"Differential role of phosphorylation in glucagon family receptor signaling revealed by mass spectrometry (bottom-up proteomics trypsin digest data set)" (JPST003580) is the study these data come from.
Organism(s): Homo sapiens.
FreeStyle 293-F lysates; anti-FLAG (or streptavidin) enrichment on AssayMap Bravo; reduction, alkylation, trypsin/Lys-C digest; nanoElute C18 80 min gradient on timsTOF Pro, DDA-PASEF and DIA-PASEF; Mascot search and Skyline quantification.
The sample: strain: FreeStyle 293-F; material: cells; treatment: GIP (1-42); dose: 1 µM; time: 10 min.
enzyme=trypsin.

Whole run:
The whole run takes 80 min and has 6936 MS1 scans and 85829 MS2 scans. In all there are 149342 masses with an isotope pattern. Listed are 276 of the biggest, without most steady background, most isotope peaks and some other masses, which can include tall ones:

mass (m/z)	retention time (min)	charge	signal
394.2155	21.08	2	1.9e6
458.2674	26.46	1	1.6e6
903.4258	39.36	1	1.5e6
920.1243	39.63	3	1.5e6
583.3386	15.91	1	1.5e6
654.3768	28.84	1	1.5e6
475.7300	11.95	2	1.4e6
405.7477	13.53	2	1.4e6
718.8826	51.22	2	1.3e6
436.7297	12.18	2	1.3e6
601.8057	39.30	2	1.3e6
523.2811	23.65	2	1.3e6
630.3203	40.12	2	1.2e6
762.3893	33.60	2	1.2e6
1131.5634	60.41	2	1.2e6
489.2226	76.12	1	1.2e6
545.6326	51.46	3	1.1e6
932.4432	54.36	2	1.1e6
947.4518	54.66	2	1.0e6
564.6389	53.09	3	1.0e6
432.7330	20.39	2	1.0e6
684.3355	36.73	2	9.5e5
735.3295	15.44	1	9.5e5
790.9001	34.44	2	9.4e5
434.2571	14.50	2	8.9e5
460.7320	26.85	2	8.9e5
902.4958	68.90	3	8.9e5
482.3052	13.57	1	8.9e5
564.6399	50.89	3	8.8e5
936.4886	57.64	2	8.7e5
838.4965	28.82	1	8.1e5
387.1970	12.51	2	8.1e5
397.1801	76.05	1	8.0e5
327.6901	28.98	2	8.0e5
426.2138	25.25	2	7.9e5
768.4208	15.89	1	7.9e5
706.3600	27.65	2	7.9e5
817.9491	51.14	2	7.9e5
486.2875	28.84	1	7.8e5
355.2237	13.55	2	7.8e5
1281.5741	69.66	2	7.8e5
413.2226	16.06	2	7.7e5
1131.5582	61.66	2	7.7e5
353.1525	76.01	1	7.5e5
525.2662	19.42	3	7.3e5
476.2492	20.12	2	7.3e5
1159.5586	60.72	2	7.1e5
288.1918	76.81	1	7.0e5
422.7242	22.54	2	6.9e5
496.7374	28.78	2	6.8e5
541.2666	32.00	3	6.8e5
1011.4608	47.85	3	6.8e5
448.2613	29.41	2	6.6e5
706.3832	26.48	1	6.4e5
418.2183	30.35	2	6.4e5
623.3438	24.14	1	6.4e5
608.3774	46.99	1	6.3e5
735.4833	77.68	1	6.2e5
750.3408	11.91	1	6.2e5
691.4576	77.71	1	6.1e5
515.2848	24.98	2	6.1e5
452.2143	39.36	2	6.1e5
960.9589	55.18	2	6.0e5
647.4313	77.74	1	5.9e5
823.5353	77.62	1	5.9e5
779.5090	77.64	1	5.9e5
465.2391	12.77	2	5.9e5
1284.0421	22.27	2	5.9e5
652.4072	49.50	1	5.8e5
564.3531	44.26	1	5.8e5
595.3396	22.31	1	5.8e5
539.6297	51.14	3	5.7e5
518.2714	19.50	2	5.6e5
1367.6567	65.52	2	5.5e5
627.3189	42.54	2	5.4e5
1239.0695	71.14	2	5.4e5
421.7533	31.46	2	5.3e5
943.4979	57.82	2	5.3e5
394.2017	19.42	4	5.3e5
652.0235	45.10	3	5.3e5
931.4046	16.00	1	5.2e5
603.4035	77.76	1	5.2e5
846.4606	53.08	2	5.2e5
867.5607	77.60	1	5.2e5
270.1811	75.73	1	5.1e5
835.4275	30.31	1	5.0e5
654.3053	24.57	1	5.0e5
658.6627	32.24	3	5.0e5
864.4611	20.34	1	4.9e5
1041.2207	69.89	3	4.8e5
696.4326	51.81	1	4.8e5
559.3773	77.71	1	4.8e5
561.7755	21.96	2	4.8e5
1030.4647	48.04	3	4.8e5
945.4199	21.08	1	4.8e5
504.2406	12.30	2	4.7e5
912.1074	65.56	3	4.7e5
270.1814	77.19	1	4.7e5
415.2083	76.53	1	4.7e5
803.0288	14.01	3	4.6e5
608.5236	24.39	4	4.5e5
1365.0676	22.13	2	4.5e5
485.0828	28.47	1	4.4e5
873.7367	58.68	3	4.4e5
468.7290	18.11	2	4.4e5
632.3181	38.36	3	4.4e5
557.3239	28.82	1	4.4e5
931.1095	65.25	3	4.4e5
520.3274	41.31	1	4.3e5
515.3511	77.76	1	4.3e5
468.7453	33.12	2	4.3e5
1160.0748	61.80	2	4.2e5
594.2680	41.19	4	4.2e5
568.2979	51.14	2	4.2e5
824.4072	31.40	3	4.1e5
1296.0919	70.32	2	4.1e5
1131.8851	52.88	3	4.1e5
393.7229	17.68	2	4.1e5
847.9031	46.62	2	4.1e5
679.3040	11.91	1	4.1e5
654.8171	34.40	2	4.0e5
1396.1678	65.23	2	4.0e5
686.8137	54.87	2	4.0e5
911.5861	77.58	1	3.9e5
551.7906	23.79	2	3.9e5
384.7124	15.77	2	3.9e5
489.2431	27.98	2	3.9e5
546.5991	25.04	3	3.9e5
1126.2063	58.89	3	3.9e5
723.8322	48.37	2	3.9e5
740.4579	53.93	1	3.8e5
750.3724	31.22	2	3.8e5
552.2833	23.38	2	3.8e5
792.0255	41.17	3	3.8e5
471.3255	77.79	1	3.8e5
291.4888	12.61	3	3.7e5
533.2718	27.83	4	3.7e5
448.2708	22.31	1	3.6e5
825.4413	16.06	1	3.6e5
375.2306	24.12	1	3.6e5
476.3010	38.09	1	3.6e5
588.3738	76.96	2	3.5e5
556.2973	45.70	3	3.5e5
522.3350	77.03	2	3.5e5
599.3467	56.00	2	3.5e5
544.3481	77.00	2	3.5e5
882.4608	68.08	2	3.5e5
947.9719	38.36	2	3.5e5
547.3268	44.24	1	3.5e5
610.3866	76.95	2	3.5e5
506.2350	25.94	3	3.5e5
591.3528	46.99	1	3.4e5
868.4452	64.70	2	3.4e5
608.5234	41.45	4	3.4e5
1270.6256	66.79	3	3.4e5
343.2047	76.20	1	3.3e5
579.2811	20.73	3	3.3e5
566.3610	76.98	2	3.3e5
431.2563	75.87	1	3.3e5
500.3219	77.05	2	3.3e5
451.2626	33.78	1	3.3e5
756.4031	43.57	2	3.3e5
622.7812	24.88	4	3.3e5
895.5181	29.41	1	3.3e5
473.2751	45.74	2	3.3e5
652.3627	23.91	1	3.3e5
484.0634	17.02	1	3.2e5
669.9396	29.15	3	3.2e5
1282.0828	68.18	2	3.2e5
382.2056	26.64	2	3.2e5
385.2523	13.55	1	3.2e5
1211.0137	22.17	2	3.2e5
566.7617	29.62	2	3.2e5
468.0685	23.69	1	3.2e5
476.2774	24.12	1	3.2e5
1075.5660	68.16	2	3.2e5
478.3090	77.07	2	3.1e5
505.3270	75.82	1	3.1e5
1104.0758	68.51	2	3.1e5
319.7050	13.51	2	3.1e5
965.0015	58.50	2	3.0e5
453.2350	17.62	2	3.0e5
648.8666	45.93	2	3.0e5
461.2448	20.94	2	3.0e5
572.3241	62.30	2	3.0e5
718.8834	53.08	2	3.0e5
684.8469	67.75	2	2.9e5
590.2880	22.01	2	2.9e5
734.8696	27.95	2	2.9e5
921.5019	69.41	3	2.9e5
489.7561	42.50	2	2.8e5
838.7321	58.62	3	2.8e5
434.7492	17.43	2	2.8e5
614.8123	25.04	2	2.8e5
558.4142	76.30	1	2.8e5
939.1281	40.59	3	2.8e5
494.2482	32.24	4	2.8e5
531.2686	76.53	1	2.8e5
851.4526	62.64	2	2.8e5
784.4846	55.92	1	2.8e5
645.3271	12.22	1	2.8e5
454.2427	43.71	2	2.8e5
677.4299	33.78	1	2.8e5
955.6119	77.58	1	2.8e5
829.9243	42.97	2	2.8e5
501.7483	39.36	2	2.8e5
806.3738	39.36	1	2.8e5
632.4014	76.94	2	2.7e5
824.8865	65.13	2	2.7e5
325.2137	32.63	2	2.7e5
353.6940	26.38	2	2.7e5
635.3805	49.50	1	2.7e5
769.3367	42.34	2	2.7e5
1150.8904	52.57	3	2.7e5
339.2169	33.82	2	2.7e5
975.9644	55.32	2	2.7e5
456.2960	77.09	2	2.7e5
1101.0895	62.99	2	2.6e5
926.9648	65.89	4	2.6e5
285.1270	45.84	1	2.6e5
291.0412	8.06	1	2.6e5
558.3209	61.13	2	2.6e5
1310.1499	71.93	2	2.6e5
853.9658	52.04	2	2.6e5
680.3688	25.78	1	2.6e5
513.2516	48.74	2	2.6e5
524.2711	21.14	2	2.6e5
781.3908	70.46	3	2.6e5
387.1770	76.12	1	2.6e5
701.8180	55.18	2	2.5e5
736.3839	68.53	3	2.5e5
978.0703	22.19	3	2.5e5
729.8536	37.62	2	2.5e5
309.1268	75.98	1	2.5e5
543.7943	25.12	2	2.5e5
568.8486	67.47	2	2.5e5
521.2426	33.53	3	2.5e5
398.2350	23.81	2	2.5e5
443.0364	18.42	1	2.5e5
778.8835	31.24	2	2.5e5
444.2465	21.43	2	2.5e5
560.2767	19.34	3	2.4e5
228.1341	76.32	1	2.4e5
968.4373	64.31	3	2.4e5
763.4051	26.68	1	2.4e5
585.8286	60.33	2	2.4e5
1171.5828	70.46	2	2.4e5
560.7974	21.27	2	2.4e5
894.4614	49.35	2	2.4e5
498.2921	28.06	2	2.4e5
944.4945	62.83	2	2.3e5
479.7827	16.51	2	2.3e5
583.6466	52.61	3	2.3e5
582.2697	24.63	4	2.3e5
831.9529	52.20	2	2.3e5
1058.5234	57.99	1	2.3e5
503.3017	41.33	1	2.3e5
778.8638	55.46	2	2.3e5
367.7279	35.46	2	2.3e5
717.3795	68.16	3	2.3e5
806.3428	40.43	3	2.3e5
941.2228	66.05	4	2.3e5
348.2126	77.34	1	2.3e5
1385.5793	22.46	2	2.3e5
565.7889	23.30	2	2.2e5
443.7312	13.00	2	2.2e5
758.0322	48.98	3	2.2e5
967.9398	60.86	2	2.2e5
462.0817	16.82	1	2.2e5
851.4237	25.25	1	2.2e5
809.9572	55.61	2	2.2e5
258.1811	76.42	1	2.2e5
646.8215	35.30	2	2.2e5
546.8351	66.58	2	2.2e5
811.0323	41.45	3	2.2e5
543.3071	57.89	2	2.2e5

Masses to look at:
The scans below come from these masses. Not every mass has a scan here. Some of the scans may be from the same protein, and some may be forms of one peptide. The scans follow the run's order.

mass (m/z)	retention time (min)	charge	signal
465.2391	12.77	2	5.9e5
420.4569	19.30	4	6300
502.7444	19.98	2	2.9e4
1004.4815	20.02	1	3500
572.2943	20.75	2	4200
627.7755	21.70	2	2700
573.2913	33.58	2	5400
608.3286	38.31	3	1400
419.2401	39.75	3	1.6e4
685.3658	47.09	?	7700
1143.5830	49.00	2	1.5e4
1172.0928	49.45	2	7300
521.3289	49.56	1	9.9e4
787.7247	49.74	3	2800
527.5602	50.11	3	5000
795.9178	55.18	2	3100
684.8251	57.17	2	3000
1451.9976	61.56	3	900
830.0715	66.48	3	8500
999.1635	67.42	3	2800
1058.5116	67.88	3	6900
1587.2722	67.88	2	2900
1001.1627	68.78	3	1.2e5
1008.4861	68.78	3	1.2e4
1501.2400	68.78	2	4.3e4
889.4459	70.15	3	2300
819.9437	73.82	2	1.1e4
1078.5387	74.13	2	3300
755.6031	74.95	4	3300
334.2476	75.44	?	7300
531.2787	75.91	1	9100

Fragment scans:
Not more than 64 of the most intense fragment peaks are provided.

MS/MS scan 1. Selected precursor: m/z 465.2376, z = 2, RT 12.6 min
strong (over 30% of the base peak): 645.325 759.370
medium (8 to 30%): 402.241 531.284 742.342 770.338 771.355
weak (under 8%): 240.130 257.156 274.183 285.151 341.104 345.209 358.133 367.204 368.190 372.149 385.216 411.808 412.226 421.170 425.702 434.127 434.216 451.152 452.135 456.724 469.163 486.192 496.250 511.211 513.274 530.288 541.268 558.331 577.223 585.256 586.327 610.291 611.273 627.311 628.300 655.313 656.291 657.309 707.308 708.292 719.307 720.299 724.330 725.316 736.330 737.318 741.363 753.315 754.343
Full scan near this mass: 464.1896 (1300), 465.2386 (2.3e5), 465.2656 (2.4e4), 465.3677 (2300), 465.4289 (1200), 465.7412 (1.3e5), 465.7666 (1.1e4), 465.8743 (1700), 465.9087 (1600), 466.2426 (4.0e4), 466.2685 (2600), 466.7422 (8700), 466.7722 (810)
What each peak is:
| m/z | ion |
|---|---|
| 274.183 | y2 |
| 434.216 | y3 |
| 645.325 | y6 |
| 285.151 | b4 |
| 496.250 | b7 |
| 656.291 | b8 |
| 257.156 | y2-NH3 |
| 456.724 | prec-NH3 2+ |
Peptide: AAAAGGPC(+57.02)VR
Match confidence: long shot
From: Nucleoporin NUP188 (NUP188, Q5SRE5), if the peptide is right

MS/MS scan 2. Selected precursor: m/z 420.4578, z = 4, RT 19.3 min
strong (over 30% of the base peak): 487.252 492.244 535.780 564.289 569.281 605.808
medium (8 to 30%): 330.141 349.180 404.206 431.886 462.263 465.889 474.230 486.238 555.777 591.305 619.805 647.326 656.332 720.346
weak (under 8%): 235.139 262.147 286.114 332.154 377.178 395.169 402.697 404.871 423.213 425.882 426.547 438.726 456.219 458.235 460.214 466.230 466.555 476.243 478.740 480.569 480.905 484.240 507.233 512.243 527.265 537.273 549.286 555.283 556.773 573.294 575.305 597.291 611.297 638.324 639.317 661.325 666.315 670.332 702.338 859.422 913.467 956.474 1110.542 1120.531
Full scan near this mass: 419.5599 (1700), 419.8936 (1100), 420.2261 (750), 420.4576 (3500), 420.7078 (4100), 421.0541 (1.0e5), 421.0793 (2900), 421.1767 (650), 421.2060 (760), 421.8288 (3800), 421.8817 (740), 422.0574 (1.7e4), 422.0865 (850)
What each peak is:
| m/z | ion |
|---|---|
| 262.147 | y2 |
| 349.180 | y3 |
| 462.263 | y4 |
| 591.305 | y5 |
| 720.346 | y6 |
| 438.726 | y7 2+ |
| 487.252 | y8 2+ |
| 535.780 | y9 2+ |
| 564.289 | y10 2+ |
| 332.154 | y3-NH3 |
| 573.294 | y5-H2O |
| 702.338 | y6-H2O |
| 859.422 | y7-NH3 |
| 956.474 | y8-NH3 |
| 478.740 | y8-NH3 2+ |
| 527.265 | y9-NH3 2+ |
| 1110.542 | y10-NH3 |
| 555.283 | y10-H2O 2+ |
| 555.777 | y10-NH3 2+ |
| 512.243 | int. PREE |
Peptide: (+57.02)-VYTMGPPREELSSR
Match confidence: likely

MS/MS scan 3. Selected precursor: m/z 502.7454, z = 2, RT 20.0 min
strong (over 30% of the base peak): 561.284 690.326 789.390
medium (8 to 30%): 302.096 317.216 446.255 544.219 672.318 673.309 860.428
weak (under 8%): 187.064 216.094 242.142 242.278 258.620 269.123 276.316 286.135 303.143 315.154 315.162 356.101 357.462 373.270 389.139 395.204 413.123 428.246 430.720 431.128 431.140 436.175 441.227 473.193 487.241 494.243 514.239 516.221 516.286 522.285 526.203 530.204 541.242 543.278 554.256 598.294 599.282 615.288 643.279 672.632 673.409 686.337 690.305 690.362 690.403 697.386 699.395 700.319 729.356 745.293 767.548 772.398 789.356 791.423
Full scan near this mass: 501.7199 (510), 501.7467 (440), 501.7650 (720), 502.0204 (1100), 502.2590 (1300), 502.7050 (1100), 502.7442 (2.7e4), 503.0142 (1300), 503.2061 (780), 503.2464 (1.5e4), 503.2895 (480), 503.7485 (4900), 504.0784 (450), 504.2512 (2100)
What each peak is:
| m/z | ion |
|---|---|
| 317.216 | y3 |
| 446.255 | y4 |
| 561.284 | y5 |
| 690.326 | y6 |
| 789.390 | y7 |
| 395.204 | y7 2+ |
| 860.428 | y8 |
| 430.720 | y8 2+ |
| 216.094 | b2 |
| 315.162 | b3 |
| 745.293 | b7 |
| 428.246 | y4-H2O |
| 543.278 | y5-H2O |
| 672.318 | y6-H2O |
| 673.309 | y6-NH3 |
| 302.096 | int. DEG |
| 431.140 | int. EDEG |
Peptide: (+57.02)-SAVEDEGLK
Match confidence: very likely
From: Heat shock 70 kDa protein 1A (HSPA1A, P0DMV8)

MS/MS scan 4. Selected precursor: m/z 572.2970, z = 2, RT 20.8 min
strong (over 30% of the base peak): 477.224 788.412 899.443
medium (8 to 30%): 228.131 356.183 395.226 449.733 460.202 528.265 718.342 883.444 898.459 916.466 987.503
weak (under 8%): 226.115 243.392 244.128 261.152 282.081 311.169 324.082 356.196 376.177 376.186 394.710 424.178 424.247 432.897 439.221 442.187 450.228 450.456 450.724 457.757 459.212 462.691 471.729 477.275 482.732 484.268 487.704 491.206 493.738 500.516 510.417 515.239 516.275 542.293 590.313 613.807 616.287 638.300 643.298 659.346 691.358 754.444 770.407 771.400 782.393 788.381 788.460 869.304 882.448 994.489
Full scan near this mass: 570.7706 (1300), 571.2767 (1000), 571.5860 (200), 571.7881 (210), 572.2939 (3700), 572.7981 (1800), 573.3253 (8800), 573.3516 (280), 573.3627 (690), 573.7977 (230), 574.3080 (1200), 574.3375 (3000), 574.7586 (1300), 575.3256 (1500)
What each peak is:
| m/z | ion |
|---|---|
| 261.152 | y2 |
| 376.186 | y3 |
| 477.224 | y4 |
| 590.313 | y5 |
| 691.358 | y6 |
| 788.412 | y7 |
| 394.710 | y7 2+ |
| 916.466 | y8 |
| 987.503 | y9 |
| 228.131 | b2 |
| 356.196 | b3 |
| 883.444 | b8 |
| 244.128 | y2-NH3 |
| 459.212 | y4-H2O |
| 460.202 | y4-NH3 |
| 770.407 | y7-H2O |
| 771.400 | y7-NH3 |
| 898.459 | y8-H2O |
| 899.443 | y8-NH3 |
| 449.733 | y8-H2O 2+ |
| 450.228 | y8-NH3 2+ |
| 226.115 | int. QP |
| 528.265 | int. PTITD |
Peptide: (+57.02)-VAQPTITDNK
Match confidence: very likely
From: Filamin-A (FLNA, P21333)

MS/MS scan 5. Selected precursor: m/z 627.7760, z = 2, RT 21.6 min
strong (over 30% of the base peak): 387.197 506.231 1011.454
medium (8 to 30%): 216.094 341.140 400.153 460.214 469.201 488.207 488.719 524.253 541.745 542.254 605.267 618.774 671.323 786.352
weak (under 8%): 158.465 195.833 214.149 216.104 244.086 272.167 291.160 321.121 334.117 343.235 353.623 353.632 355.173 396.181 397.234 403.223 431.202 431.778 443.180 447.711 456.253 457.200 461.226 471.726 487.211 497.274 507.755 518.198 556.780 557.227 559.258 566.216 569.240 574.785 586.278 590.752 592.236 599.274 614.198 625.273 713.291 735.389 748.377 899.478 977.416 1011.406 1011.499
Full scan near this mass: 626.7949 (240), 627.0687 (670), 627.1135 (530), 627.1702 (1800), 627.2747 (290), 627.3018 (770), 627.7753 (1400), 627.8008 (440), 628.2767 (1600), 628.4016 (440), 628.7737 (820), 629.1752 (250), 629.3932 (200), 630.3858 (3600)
What each peak is:
| m/z | ion |
|---|---|
| 387.197 | y3 |
| 524.253 | y4 |
| 671.323 | y5 |
| 786.352 | y6 |
| 1011.454 | y8 |
| 506.231 | y8 2+ |
| 541.745 | y9 2+ |
| 244.086 | b2 |
| 341.140 | b3 |
| 469.201 | b4 |
| 566.216 | b5-H2O |
| 713.291 | b6-H2O |
| 216.094 | a2 |
| 618.774 | prec-H2O 2+ |
| 488.207 | int. PQDF |
Peptide: (+57.02)-DAPQDFHPDR
Match confidence: very likely
From: Filamin-A (FLNA, P21333)

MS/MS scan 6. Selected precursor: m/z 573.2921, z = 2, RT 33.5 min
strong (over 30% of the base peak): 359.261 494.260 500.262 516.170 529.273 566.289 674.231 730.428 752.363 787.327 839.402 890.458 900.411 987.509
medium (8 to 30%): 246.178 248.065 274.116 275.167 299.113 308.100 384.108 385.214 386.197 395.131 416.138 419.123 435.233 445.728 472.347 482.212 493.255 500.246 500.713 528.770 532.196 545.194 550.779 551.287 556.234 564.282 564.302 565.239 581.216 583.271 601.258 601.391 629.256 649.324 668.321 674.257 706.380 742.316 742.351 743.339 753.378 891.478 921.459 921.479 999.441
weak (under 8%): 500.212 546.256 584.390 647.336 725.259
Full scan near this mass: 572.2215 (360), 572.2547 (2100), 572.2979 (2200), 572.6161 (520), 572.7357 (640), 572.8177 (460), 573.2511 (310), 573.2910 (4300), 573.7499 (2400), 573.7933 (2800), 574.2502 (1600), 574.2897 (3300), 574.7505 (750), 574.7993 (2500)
What each peak is:
| m/z | ion |
|---|---|
| 246.178 | y2 |
| 359.261 | y3 |
| 472.347 | y4 |
| 601.391 | y5 |
| 730.428 | y6 |
| 890.458 | y7 |
| 445.728 | y7 2+ |
| 987.509 | y8 |
| 494.260 | y8 2+ |
| 545.194 | b4 |
| 674.257 | b5 |
| 787.327 | b6 |
| 900.411 | b7 |
| 564.282 | prec-H2O 2+ |
| 516.170 | int. PC(+57.02)EE |
| 629.256 | int. PC(+57.02)EEI |
Peptide: (+57.02)-TPC(+57.02)EEILVK
Match confidence: very likely
From: Filamin-A (FLNA, P21333)

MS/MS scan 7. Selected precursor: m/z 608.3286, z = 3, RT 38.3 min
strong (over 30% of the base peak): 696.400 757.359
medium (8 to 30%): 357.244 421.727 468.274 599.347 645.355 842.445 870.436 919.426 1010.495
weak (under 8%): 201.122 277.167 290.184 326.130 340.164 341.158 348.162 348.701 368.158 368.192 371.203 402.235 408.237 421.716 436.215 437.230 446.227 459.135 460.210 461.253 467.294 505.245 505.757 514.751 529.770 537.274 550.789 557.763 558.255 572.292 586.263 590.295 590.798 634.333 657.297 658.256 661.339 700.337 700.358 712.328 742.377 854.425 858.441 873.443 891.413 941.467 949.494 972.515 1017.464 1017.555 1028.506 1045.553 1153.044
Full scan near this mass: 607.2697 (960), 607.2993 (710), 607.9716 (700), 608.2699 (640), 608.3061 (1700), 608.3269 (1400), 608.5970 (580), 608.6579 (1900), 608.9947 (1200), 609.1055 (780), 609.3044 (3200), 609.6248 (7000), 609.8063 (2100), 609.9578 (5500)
What each peak is:
| m/z | ion |
|---|---|
| 357.244 | y3 |
| 599.347 | y5 |
| 696.400 | y6 |
| 348.701 | y6 2+ |
| 537.274 | b5 |
| 700.337 | b6 |
| 757.359 | b7 |
| 870.436 | b8 |
| 941.467 | b9 |
| 1028.506 | b10 |
| 514.751 | b10 2+ |
| 467.294 | y4-H2O |
| 468.274 | y4-NH3 |
| 1010.495 | b10-H2O |
| 505.757 | b10-H2O 2+ |
| 842.445 | a8 |
Peptide: (+57.02)-AAVHTYGIASVPNQPLK
Match confidence: likely
Alternative assignments: AAVH(+57.02)TYGIASVPNQPLK - long shot
The peaks do not settle the modification site.
From: Probable ATP-dependent RNA helicase DDX20 (DDX20, Q9UHI6), if the peptide is right

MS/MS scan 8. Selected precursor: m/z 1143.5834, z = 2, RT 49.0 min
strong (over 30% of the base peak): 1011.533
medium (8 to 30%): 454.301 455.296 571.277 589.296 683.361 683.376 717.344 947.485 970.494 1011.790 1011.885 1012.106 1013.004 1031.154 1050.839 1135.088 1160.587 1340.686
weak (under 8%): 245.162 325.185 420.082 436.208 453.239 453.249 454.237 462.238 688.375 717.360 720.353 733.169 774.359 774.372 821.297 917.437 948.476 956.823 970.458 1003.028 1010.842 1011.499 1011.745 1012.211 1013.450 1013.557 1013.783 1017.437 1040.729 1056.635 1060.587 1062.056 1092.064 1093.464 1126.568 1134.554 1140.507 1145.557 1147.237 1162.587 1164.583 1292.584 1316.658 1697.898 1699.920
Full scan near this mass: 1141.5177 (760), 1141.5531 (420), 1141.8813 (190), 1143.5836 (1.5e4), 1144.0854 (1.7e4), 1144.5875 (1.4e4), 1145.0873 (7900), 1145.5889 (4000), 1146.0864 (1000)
What each peak is:
| m/z | ion |
|---|---|
| 454.301 | y4 |
| 683.376 | y7 |
| 947.485 | y9 |
| 1160.587 | y11 |
| 1316.658 | y13 |
| 1697.898 | y17 |
| 1011.533 | y20 2+ |
| 1062.056 | y21 2+ |
| 589.296 | b5 |
| 717.360 | b6 |
| 774.372 | b7 |
| 970.494 | b9 |
| 1126.568 | b11 |
| 1003.028 | y20-NH3 2+ |
| 571.277 | b5-H2O |
| 1135.088 | prec-NH3 2+ |
| 325.185 | int. PVQ |
Peptide: YTPVQQGPVGVNVTYGGDPIPK
Match confidence: very likely
From: Filamin-A (FLNA, P21333)

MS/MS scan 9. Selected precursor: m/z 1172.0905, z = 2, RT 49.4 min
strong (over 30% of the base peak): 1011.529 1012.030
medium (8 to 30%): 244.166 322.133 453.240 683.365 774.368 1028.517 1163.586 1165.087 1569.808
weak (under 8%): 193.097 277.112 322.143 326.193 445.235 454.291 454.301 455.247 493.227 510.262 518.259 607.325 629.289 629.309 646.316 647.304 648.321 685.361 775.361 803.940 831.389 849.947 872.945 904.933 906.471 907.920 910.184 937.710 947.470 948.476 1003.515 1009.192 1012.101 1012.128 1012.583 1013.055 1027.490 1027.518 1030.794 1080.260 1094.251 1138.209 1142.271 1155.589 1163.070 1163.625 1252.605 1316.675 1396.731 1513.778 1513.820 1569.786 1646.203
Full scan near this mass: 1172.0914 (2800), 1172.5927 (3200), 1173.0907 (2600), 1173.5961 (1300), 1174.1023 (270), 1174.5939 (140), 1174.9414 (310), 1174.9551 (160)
What each peak is:
| m/z | ion |
|---|---|
| 244.166 | y2 |
| 454.301 | y4 |
| 683.365 | y7 |
| 947.470 | y9 |
| 1316.675 | y13 |
| 1569.808 | y16 |
| 1011.529 | y20 2+ |
| 322.143 | b2 |
| 518.259 | b4 |
| 646.316 | b5 |
| 774.368 | b6 |
| 831.389 | b7 |
| 1027.518 | b9 |
| 1396.731 | b13 |
| 1028.517 | y10-H2O |
| 629.289 | b5-NH3 |
| 193.097 | a1 |
| 1163.070 | prec-H2O 2+ |
| 1163.586 | prec-NH3 2+ |
| 453.240 | int. PVQQ |
| 510.262 | int. PVQQG |
| 948.476 | y9 M+1 |
| 1012.030 | y20 2+ M+1 |
Peptide: (+57.02)-YTPVQQGPVGVNVTYGGDPIPK
Match confidence: toss-up
From: Filamin-A (FLNA, P21333), if the peptide is right

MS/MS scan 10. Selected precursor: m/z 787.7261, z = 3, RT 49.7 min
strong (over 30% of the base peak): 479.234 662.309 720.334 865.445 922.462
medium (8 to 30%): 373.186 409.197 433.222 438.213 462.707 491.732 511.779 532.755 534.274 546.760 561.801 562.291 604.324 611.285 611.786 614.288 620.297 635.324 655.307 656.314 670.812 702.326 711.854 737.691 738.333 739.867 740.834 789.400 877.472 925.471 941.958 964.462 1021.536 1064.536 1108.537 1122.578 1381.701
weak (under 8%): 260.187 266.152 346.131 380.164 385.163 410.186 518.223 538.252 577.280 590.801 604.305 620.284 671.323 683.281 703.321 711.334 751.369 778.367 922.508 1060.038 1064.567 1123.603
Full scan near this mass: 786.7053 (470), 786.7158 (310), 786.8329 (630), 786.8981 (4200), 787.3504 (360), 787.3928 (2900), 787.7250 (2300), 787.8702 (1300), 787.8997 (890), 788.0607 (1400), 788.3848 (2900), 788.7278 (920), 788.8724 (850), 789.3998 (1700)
What each peak is:
| m/z | ion |
|---|---|
| 655.307 | y7 |
| 865.445 | y9 |
| 433.222 | y9 2+ |
| 922.462 | y10 |
| 1021.536 | y11 |
| 1122.578 | y12 |
| 561.801 | y12 2+ |
| 635.324 | y13 2+ |
| 941.958 | y19 2+ |
| 1060.038 | y21 2+ |
| 380.164 | b3 |
| 479.234 | b4 |
| 720.334 | b7 |
| 409.197 | b8 2+ |
| 964.462 | b9 |
| 546.760 | b10 2+ |
| 620.297 | b11 2+ |
| 670.812 | b12 2+ |
| 751.369 | y8-NH3 |
| 702.326 | b7-H2O |
| 703.321 | b7-NH3 |
| 538.252 | b10-NH3 2+ |
| 611.285 | b11-H2O 2+ |
| 611.786 | b11-NH3 2+ |
| 662.309 | b12-NH3 2+ |
| 711.334 | b13-H2O 2+ |
| 711.854 | b13-NH3 2+ |
| 739.867 | b14-H2O 2+ |
| 373.186 | int. PFQ |
| 614.288 | int. PGSPFQ |
Peptide: (+57.02)-GQHVPGSPFQFTVGPLGEGGAHK
Match confidence: likely
Alternative assignments: GQH(+57.02)VPGSPFQFTVGPLGEGGAHK - long shot
The peaks do not settle the modification site.
From: Filamin-A (FLNA, P21333) (or a close relative), if the peptide is right

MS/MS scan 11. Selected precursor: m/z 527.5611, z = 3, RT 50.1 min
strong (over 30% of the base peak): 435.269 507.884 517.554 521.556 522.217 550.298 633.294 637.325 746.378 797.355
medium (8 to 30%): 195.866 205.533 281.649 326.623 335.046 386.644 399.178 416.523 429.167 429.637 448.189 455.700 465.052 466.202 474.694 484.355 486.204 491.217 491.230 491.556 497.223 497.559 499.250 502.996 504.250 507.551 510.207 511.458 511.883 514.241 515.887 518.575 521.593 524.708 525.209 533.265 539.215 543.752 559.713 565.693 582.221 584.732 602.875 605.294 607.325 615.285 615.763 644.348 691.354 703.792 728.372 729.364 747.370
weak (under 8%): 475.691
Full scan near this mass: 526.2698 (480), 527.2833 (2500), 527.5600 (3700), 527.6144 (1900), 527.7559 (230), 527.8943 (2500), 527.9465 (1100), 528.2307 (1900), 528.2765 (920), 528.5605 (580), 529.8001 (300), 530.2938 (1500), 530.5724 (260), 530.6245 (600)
What each peak is: nothing assigned
Peptide: unassigned

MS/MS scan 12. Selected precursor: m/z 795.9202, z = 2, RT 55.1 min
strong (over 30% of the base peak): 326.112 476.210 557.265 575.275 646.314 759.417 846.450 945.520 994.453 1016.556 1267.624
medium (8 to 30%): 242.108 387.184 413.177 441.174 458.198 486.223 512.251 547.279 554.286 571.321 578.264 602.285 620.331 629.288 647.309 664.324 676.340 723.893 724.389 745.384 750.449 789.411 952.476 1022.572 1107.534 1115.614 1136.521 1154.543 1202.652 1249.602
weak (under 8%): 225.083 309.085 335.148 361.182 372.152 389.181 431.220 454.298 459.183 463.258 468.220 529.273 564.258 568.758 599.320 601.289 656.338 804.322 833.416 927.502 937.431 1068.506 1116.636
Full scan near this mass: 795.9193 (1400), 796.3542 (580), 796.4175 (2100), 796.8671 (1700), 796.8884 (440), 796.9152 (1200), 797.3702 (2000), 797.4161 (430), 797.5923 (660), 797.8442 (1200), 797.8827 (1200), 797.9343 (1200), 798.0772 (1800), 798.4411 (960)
What each peak is:
| m/z | ion |
|---|---|
| 759.417 | y7 |
| 846.450 | y8 |
| 945.520 | y9 |
| 1016.556 | y10 |
| 1115.614 | y11 |
| 1202.652 | y12 |
| 723.893 | y14 2+ |
| 242.108 | b2 |
| 389.181 | b3 |
| 476.210 | b4 |
| 575.275 | b5 |
| 646.314 | b6 |
| 745.384 | b7 |
| 927.502 | y9-H2O |
| 458.198 | b4-H2O |
| 557.265 | b5-H2O |
| 361.182 | a3 |
| 724.389 | y14 2+ M+1 |
Peptide: (+57.02)-SPFSVAVSPSLDLSK
Match confidence: very likely
From: Filamin-A (FLNA, P21333)

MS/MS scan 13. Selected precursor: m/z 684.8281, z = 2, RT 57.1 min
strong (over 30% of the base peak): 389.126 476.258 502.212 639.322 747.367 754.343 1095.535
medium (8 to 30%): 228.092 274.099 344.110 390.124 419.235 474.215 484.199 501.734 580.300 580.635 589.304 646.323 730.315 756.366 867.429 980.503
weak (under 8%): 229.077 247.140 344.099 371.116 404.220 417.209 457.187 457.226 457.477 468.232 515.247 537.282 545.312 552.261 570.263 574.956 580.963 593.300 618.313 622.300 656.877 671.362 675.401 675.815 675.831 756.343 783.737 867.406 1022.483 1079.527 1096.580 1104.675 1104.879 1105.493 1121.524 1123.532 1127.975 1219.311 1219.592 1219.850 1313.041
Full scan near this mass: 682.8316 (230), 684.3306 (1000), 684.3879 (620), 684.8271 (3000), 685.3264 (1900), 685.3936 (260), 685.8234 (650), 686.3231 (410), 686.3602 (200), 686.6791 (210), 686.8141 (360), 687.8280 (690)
What each peak is:
| m/z | ion |
|---|---|
| 419.235 | y3 |
| 476.258 | y4 |
| 639.322 | y5 |
| 754.343 | y6 |
| 867.429 | y7 |
| 980.503 | y8 |
| 1095.535 | y9 |
| 274.099 | b2 |
| 389.126 | b3 |
| 502.212 | b4 |
| 730.315 | b6 |
| 622.300 | y5-NH3 |
| 371.116 | b3-H2O |
| 484.199 | b4-H2O |
| 474.215 | a4 |
| 675.815 | prec-H2O 2+ |
| 457.226 | int. DLLD |
Peptide: (+57.02)-SEDLLDYGPFR
Match confidence: long shot
From: Dolichyl-diphosphooligosaccharide--protein glycosyltransferase subunit 1 (RPN1, P04843), if the peptide is right

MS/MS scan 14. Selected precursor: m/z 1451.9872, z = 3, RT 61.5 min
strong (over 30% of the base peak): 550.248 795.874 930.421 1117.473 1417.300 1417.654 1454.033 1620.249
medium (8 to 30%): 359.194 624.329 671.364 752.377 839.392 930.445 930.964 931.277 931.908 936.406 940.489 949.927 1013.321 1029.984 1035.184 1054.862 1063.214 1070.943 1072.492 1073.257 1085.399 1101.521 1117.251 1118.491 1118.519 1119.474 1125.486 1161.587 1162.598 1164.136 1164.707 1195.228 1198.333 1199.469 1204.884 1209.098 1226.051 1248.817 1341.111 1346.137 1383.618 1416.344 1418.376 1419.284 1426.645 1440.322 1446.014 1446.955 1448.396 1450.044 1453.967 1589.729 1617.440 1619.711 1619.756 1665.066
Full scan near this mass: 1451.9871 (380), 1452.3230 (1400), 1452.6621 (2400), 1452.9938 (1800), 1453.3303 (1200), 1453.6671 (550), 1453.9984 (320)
What each peak is:
| m/z | ion |
|---|---|
| 1117.473 | y10 |
| 930.445 | y17 2+ |
| 550.248 | b4 |
| 1125.486 | b9 |
| 1383.618 | b25 2+ |
| 1446.014 | prec-H2O 3+ |
Peptide: (+57.02)-VEYTPYEEGLHSVDVTYDGSPVPSSPFQVPVTEGC(+57.02)DPSR
Match confidence: long shot
From: Filamin-A (FLNA, P21333), if the peptide is right

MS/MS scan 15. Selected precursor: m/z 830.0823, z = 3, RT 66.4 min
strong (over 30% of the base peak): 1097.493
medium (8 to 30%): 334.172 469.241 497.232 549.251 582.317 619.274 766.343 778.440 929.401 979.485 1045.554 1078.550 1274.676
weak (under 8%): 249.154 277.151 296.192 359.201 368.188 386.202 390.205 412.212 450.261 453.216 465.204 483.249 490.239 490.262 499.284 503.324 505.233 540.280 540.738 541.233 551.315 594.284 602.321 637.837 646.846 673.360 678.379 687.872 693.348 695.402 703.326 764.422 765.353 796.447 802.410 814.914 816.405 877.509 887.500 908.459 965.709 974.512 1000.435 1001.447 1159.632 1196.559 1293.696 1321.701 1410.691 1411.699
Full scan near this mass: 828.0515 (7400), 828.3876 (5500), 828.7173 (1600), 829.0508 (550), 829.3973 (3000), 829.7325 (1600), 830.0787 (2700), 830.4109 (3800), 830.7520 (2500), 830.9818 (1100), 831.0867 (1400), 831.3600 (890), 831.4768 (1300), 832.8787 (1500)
What each peak is:
| m/z | ion |
|---|---|
| 390.205 | y3 |
| 505.233 | y4 |
| 619.274 | y5 |
| 766.343 | y6 |
| 929.401 | y7 |
| 465.204 | y7 2+ |
| 1000.435 | y8 |
| 1097.493 | y9 |
| 549.251 | y9 2+ |
| 1196.559 | y10 |
| 1410.691 | y12 |
| 277.151 | b2 |
| 334.172 | b3 |
| 497.232 | b4 |
| 594.284 | b5 |
| 693.348 | b6 |
| 908.459 | b8 |
| 979.485 | b9 |
| 1078.550 | b10 |
| 540.738 | y9-NH3 2+ |
| 1274.676 | b12-H2O |
| 249.154 | a2 |
| 469.241 | a4 |
| 386.202 | int. VTNA |
| 412.212 | int. PVTN |
| 483.249 | int. PVTNA |
| 582.317 | int. PVTNAV |
| 1001.447 | y8 M+1 |
Peptide: YLGYPVTNAVITVPAYFNDSQR
Match confidence: near certain
From: Heat shock 70 kDa protein 1A (HSPA1A, P0DMV8)

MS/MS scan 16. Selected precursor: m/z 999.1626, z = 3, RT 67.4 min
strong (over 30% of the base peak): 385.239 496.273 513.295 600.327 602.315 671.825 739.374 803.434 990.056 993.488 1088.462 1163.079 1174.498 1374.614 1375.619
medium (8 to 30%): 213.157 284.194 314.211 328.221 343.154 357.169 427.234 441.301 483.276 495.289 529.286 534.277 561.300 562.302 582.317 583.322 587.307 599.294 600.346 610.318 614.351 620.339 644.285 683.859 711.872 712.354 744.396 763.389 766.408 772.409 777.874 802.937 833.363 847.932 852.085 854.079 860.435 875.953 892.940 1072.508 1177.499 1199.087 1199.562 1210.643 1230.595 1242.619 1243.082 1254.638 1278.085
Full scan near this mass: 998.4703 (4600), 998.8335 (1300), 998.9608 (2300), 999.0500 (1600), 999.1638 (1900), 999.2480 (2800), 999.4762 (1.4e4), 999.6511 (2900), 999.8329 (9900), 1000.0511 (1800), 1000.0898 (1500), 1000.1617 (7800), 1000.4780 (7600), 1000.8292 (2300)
What each peak is:
| m/z | ion |
|---|---|
| 602.315 | y5 |
| 739.374 | y6 |
| 483.276 | y8 2+ |
| 328.221 | b3 |
| 441.301 | b4 |
| 777.874 | b14 2+ |
| 582.317 | y10-H2O 2+ |
| 712.354 | y12-NH3 2+ |
| 711.872 | b13-NH3 2+ |
Peptide: TLLIVSHDQGFLDDVC(+57.02)TDIIHLDAQR as its M+1 isotope
Match confidence: long shot
Alternative assignments: TLLIVSHDQ(+0.98)GFLDDVC(+57.02)TDIIHLDAQR - long shot
Deamidation and a 13C precursor both add about 1 Da.
From: ATP-binding cassette sub-family F member 1 (ABCF1, Q8NE71), if the peptide is right

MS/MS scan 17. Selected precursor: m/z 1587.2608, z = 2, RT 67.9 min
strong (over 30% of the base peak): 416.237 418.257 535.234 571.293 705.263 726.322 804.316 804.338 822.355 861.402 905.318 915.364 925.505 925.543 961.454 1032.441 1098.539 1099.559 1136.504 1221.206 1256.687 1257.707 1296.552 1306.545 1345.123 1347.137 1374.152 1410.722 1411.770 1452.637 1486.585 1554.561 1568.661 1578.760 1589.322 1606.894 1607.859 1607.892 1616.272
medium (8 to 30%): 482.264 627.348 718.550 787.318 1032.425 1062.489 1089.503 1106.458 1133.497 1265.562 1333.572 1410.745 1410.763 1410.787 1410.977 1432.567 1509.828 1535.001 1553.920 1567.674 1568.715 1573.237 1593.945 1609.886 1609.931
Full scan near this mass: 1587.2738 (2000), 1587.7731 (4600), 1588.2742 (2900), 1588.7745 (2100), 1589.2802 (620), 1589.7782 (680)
What each peak is:
| m/z | ion |
|---|---|
| 925.543 | y9 |
| 1256.687 | y12 |
| 1410.763 | y14 |
| 1509.828 | y15 |
| 1606.894 | y16 |
| 705.263 | b6 |
| 804.338 | b7 |
| 1032.441 | b9 |
| 1133.497 | b10 |
| 1296.552 | b11 |
| 1567.674 | b14 |
| 915.364 | b8-H2O |
| 1578.760 | prec-NH3 2+ |
Peptide: EEGPYEVEVTYDGVPVPGSPFPLEAVAPTK
Match confidence: very likely
From: Filamin-A (FLNA, P21333)

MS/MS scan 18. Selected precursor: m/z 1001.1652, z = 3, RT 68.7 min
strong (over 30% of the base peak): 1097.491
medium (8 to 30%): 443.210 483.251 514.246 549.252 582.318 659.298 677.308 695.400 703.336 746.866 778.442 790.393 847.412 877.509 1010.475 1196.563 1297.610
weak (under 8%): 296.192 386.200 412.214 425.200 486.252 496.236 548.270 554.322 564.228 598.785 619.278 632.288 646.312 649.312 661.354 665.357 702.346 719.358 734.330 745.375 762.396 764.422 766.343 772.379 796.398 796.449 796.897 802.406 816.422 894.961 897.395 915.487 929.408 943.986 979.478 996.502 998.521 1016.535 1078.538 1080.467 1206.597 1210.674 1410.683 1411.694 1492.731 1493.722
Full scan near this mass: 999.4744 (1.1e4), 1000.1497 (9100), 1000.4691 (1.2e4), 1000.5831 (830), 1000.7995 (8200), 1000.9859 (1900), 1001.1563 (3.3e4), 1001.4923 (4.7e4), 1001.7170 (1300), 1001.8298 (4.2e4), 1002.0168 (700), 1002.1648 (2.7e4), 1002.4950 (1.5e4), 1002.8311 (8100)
Against scan 15, the neutral mass is about 513.25 Da heavier. Recurring here: that scan's y5, y6, y7, y9, y9 2+, y10 and y12. Moved by the same mass: scan 15's b2 to 790.393 (b7 here), b3 to 847.412 (b8 here), b4 to 1010.475 (b9 here), b6 to 1206.597 (b11 here), b9 to 1492.731 (b14 here).
What each peak is:
| m/z | ion |
|---|---|
| 619.278 | y5 |
| 766.343 | y6 |
| 929.408 | y7 |
| 1097.491 | y9 |
| 549.252 | y9 2+ |
| 1196.563 | y10 |
| 598.785 | y10 2+ |
| 1297.610 | y11 |
| 649.312 | y11 2+ |
| 1410.683 | y12 |
| 996.502 | y18 2+ |
| 443.210 | b4 |
| 514.246 | b5 |
| 677.308 | b6 |
| 790.393 | b7 |
| 847.412 | b8 |
| 1010.475 | b9 |
| 1206.597 | b11 |
| 1492.731 | b14 |
| 1080.467 | y9-NH3 |
| 746.866 | y13-NH3 2+ |
| 425.200 | b4-H2O |
| 496.236 | b5-H2O |
| 659.298 | b6-H2O |
| 772.379 | b7-H2O |
| 486.252 | a5 |
| 762.396 | a7 |
| 386.200 | int. VTNA |
| 412.214 | int. PVTN |
| 483.251 | int. PVTNA |
| 582.318 | int. PVTNAV |
| 1411.694 | y12 M+1 |
| 1493.722 | b14 M+1 |
Peptide: EIAEAYLGYPVTNAVITVPAYFNDSQR
Match confidence: near certain
From: Heat shock 70 kDa protein 1A (HSPA1A, P0DMV8)

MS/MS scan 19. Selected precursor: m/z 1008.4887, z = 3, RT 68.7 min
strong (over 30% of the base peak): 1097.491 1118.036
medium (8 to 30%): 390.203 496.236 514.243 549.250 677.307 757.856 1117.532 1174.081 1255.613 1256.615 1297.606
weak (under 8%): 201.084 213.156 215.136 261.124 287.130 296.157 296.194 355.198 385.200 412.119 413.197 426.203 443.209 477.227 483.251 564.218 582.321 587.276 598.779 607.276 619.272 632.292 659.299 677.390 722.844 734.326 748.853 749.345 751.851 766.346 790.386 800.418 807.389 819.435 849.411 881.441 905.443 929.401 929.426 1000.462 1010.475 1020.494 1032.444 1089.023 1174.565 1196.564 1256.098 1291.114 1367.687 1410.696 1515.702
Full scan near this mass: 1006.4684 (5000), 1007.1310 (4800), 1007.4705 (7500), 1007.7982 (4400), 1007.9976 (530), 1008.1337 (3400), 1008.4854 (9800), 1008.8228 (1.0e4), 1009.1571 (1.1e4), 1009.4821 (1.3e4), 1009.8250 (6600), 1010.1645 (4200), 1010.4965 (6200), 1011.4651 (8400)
What each peak is: nothing assigned
Peptide: not identified

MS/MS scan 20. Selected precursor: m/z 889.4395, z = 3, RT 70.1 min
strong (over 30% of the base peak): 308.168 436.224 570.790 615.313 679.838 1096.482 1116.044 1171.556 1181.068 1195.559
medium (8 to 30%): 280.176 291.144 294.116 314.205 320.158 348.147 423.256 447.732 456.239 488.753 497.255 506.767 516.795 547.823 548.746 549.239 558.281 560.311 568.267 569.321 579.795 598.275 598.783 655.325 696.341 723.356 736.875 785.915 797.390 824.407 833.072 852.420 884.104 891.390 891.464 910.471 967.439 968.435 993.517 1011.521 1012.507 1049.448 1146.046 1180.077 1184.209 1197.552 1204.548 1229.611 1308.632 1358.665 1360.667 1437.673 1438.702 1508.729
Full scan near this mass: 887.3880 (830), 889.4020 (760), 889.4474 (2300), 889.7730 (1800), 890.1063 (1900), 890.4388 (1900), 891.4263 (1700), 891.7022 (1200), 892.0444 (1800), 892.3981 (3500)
What each peak is:
| m/z | ion |
|---|---|
| 423.256 | y3 |
| 560.311 | y4 |
| 852.420 | y6 |
| 967.439 | y7 |
| 1096.482 | y8 |
| 548.746 | y8 2+ |
| 1195.559 | y9 |
| 598.275 | y9 2+ |
| 1308.632 | y10 |
| 1437.673 | y11 |
| 1508.729 | y12 |
| 1116.044 | y18 2+ |
| 1180.077 | y19 2+ |
| 308.168 | b2 |
| 436.224 | b3 |
| 696.341 | b5 |
| 797.390 | b6 |
| 910.471 | b7 |
| 1011.521 | b8 |
| 579.795 | b9 2+ |
| 1229.611 | b10 |
| 615.313 | b10 2+ |
| 1358.665 | b11 |
| 679.838 | b11 2+ |
| 785.915 | b13 2+ |
| 1171.556 | y19-NH3 2+ |
| 993.517 | b8-H2O |
| 497.255 | b8-H2O 2+ |
| 570.790 | b9-H2O 2+ |
| 280.176 | a2 |
| 320.158 | int. TFA |
| 968.435 | y7 M+1 |
Peptide: IH(+57.02)QPYTLTFAELVEDYEHYIK
Match confidence: toss-up
Alternative assignments: (+57.02)-IHQPYTLTFAELVEDYEHYIK - long shot
The peaks do not settle the modification site.
From: Probable ATP-dependent RNA helicase DDX20 (DDX20, Q9UHI6), if the peptide is right

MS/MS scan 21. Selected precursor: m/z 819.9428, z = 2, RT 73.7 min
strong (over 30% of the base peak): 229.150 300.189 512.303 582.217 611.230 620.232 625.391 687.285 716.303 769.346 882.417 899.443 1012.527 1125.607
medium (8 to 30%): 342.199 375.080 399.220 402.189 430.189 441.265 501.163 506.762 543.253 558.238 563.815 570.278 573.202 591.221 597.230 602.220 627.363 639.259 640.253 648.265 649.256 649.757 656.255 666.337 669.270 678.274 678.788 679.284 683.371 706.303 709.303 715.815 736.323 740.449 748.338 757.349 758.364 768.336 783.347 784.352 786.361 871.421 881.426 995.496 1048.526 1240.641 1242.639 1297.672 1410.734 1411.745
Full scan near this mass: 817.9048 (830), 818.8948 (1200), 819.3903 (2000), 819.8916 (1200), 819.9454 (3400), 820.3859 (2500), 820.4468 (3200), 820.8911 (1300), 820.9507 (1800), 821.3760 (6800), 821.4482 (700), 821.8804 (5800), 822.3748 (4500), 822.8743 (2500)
What each peak is:
| m/z | ion |
|---|---|
| 229.150 | y2 |
| 300.189 | y3 |
| 627.363 | y6 |
| 740.449 | y7 |
| 430.189 | b4 |
| 558.238 | b5 |
| 786.361 | b7 |
| 899.443 | b8 |
| 1012.527 | b9 |
| 1125.607 | b10 |
| 1240.641 | b11 |
| 1410.734 | b13 |
| 656.255 | b6-NH3 |
| 768.336 | b7-H2O |
| 769.346 | b7-NH3 |
| 881.426 | b8-H2O |
| 882.417 | b8-NH3 |
| 995.496 | b9-NH3 |
| 758.364 | a7 |
| 342.199 | int. DLL |
| 399.220 | int. LDVA |
| 441.265 | int. LLDV |
| 1411.745 | b13 M+1 |
Peptide: SENVQDLLLLDVAPL
Match confidence: near certain
From: Heat shock 70 kDa protein 1A (HSPA1A, P0DMV8)

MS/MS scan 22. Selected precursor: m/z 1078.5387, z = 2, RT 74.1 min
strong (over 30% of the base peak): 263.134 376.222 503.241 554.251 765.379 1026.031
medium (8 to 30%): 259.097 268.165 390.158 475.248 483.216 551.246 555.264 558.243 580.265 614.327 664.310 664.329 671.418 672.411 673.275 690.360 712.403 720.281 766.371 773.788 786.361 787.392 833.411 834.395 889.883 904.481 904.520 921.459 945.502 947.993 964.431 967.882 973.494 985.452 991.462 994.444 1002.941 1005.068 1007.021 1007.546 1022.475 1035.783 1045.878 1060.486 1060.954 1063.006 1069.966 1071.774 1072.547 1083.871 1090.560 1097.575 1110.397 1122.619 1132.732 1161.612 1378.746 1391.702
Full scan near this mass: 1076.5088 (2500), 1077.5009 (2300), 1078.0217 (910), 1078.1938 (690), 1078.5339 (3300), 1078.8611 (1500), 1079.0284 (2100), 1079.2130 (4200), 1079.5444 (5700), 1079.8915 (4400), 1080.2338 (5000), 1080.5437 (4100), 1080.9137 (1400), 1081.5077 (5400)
What each peak is:
| m/z | ion |
|---|---|
| 263.134 | y2 |
| 376.222 | y3 |
| 765.379 | y6 |
| 551.246 | b6 |
| 664.329 | b7 |
| 921.459 | b10 |
| 1391.702 | b15 |
Peptide: SAASYALGSISVGNLPEYLPF
Match confidence: likely
From: Cullin-associated NEDD8-dissociated protein 1 (CAND1, Q86VP6), if the peptide is right

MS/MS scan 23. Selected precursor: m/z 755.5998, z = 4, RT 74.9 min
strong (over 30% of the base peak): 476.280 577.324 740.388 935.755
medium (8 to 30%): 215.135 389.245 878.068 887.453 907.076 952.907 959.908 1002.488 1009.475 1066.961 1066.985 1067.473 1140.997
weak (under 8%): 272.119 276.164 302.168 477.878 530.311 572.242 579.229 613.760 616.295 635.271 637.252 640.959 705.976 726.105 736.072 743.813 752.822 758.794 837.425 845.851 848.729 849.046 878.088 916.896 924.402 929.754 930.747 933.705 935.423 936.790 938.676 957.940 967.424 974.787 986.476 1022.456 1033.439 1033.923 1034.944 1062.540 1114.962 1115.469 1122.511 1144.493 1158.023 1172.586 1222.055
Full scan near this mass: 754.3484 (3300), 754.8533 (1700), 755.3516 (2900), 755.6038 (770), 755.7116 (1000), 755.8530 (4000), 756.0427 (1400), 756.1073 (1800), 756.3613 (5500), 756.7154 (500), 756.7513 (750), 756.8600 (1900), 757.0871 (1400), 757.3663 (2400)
What each peak is:
| m/z | ion |
|---|---|
| 276.164 | y2 |
| 389.245 | y3 |
| 476.280 | y4 |
| 577.324 | y5 |
| 740.388 | y6 |
| 887.453 | y7 |
| 1002.488 | y8 |
| 1172.586 | y10 |
| 957.940 | y16 2+ |
| 1022.456 | y17 2+ |
| 1122.511 | y19 2+ |
| 1158.023 | y20 2+ |
| 1222.055 | y21 2+ |
| 215.135 | b2 |
| 302.168 | b3 |
Peptide: TLSSSTQASLEIDSLFEGIDFYTSITR plus a calcium ion in place of two protons (+37.947 Da), site not determined
Match confidence: very likely
From: Heat shock 70 kDa protein 1A (HSPA1A, P0DMV8)

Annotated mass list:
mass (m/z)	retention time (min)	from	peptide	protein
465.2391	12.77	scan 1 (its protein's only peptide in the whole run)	AAAAGGPC(+57.02)VR (only a guess)	NUP188, if the peptide is right (rests on one peptide)
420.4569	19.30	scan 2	(+57.02)-VYTMGPPREELSSR (uncertain)	-
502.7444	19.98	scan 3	(+57.02)-SAVEDEGLK	HSPA1A
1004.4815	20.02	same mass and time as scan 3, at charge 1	(+57.02)-SAVEDEGLK	HSPA1A
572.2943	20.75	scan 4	(+57.02)-VAQPTITDNK	FLNA
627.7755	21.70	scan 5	(+57.02)-DAPQDFHPDR	FLNA
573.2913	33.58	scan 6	(+57.02)-TPC(+57.02)EEILVK	FLNA
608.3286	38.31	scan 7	(+57.02)-AAVHTYGIASVPNQPLK (uncertain)	DDX20, if the peptide is right
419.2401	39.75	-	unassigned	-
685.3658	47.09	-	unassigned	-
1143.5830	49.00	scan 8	YTPVQQGPVGVNVTYGGDPIPK	FLNA
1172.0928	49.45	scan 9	(+57.02)-YTPVQQGPVGVNVTYGGDPIPK (only a guess)	FLNA, if the peptide is right
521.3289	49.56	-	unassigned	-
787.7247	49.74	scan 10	(+57.02)-GQHVPGSPFQFTVGPLGEGGAHK (uncertain)	FLNA (or a close relative), if the peptide is right
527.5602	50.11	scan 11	unassigned	-
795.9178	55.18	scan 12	(+57.02)-SPFSVAVSPSLDLSK	FLNA
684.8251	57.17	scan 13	(+57.02)-SEDLLDYGPFR (only a guess)	RPN1, if the peptide is right
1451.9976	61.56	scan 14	(+57.02)-VEYTPYEEGLHSVDVTYDGSPVPSSPFQVPVTEGC(+57.02)DPSR (only a guess)	FLNA, if the peptide is right
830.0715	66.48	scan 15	YLGYPVTNAVITVPAYFNDSQR	HSPA1A
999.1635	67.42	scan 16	TLLIVSHDQGFLDDVC(+57.02)TDIIHLDAQR as its M+1 isotope (only a guess)	ABCF1, if the peptide is right
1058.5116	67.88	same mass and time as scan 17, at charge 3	EEGPYEVEVTYDGVPVPGSPFPLEAVAPTK	FLNA
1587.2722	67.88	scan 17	EEGPYEVEVTYDGVPVPGSPFPLEAVAPTK	FLNA
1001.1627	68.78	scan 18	EIAEAYLGYPVTNAVITVPAYFNDSQR	HSPA1A
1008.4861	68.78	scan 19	unassigned	-
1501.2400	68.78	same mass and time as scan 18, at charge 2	EIAEAYLGYPVTNAVITVPAYFNDSQR	HSPA1A
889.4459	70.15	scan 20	IH(+57.02)QPYTLTFAELVEDYEHYIK (only a guess)	DDX20, if the peptide is right
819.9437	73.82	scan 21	SENVQDLLLLDVAPL	HSPA1A
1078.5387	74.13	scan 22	SAASYALGSISVGNLPEYLPF (uncertain)	CAND1, if the peptide is right
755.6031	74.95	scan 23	TLSSSTQASLEIDSLFEGIDFYTSITR with a calcium ion in place of two protons (+37.947 Da) (unlocalised)	HSPA1A
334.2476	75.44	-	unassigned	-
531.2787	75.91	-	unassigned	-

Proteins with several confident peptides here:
- Scans 3, 15, 18, 21 and 23: 5 peptides of Heat shock 70 kDa protein 1A (HSPA1A, P0DMV8). These scans cover residues 129-155, 273-299, 385-399 and 551-559 of its 641 residues.
- Scans 4, 5, 6, 8, 12 and 17: 6 peptides of Filamin-A (FLNA, P21333). These scans cover residues 665-674, 937-973, 1037-1066, 1815-1824 and 2599-2607 of its 2647 residues. Scans 9, 10 and 14 may belong here too.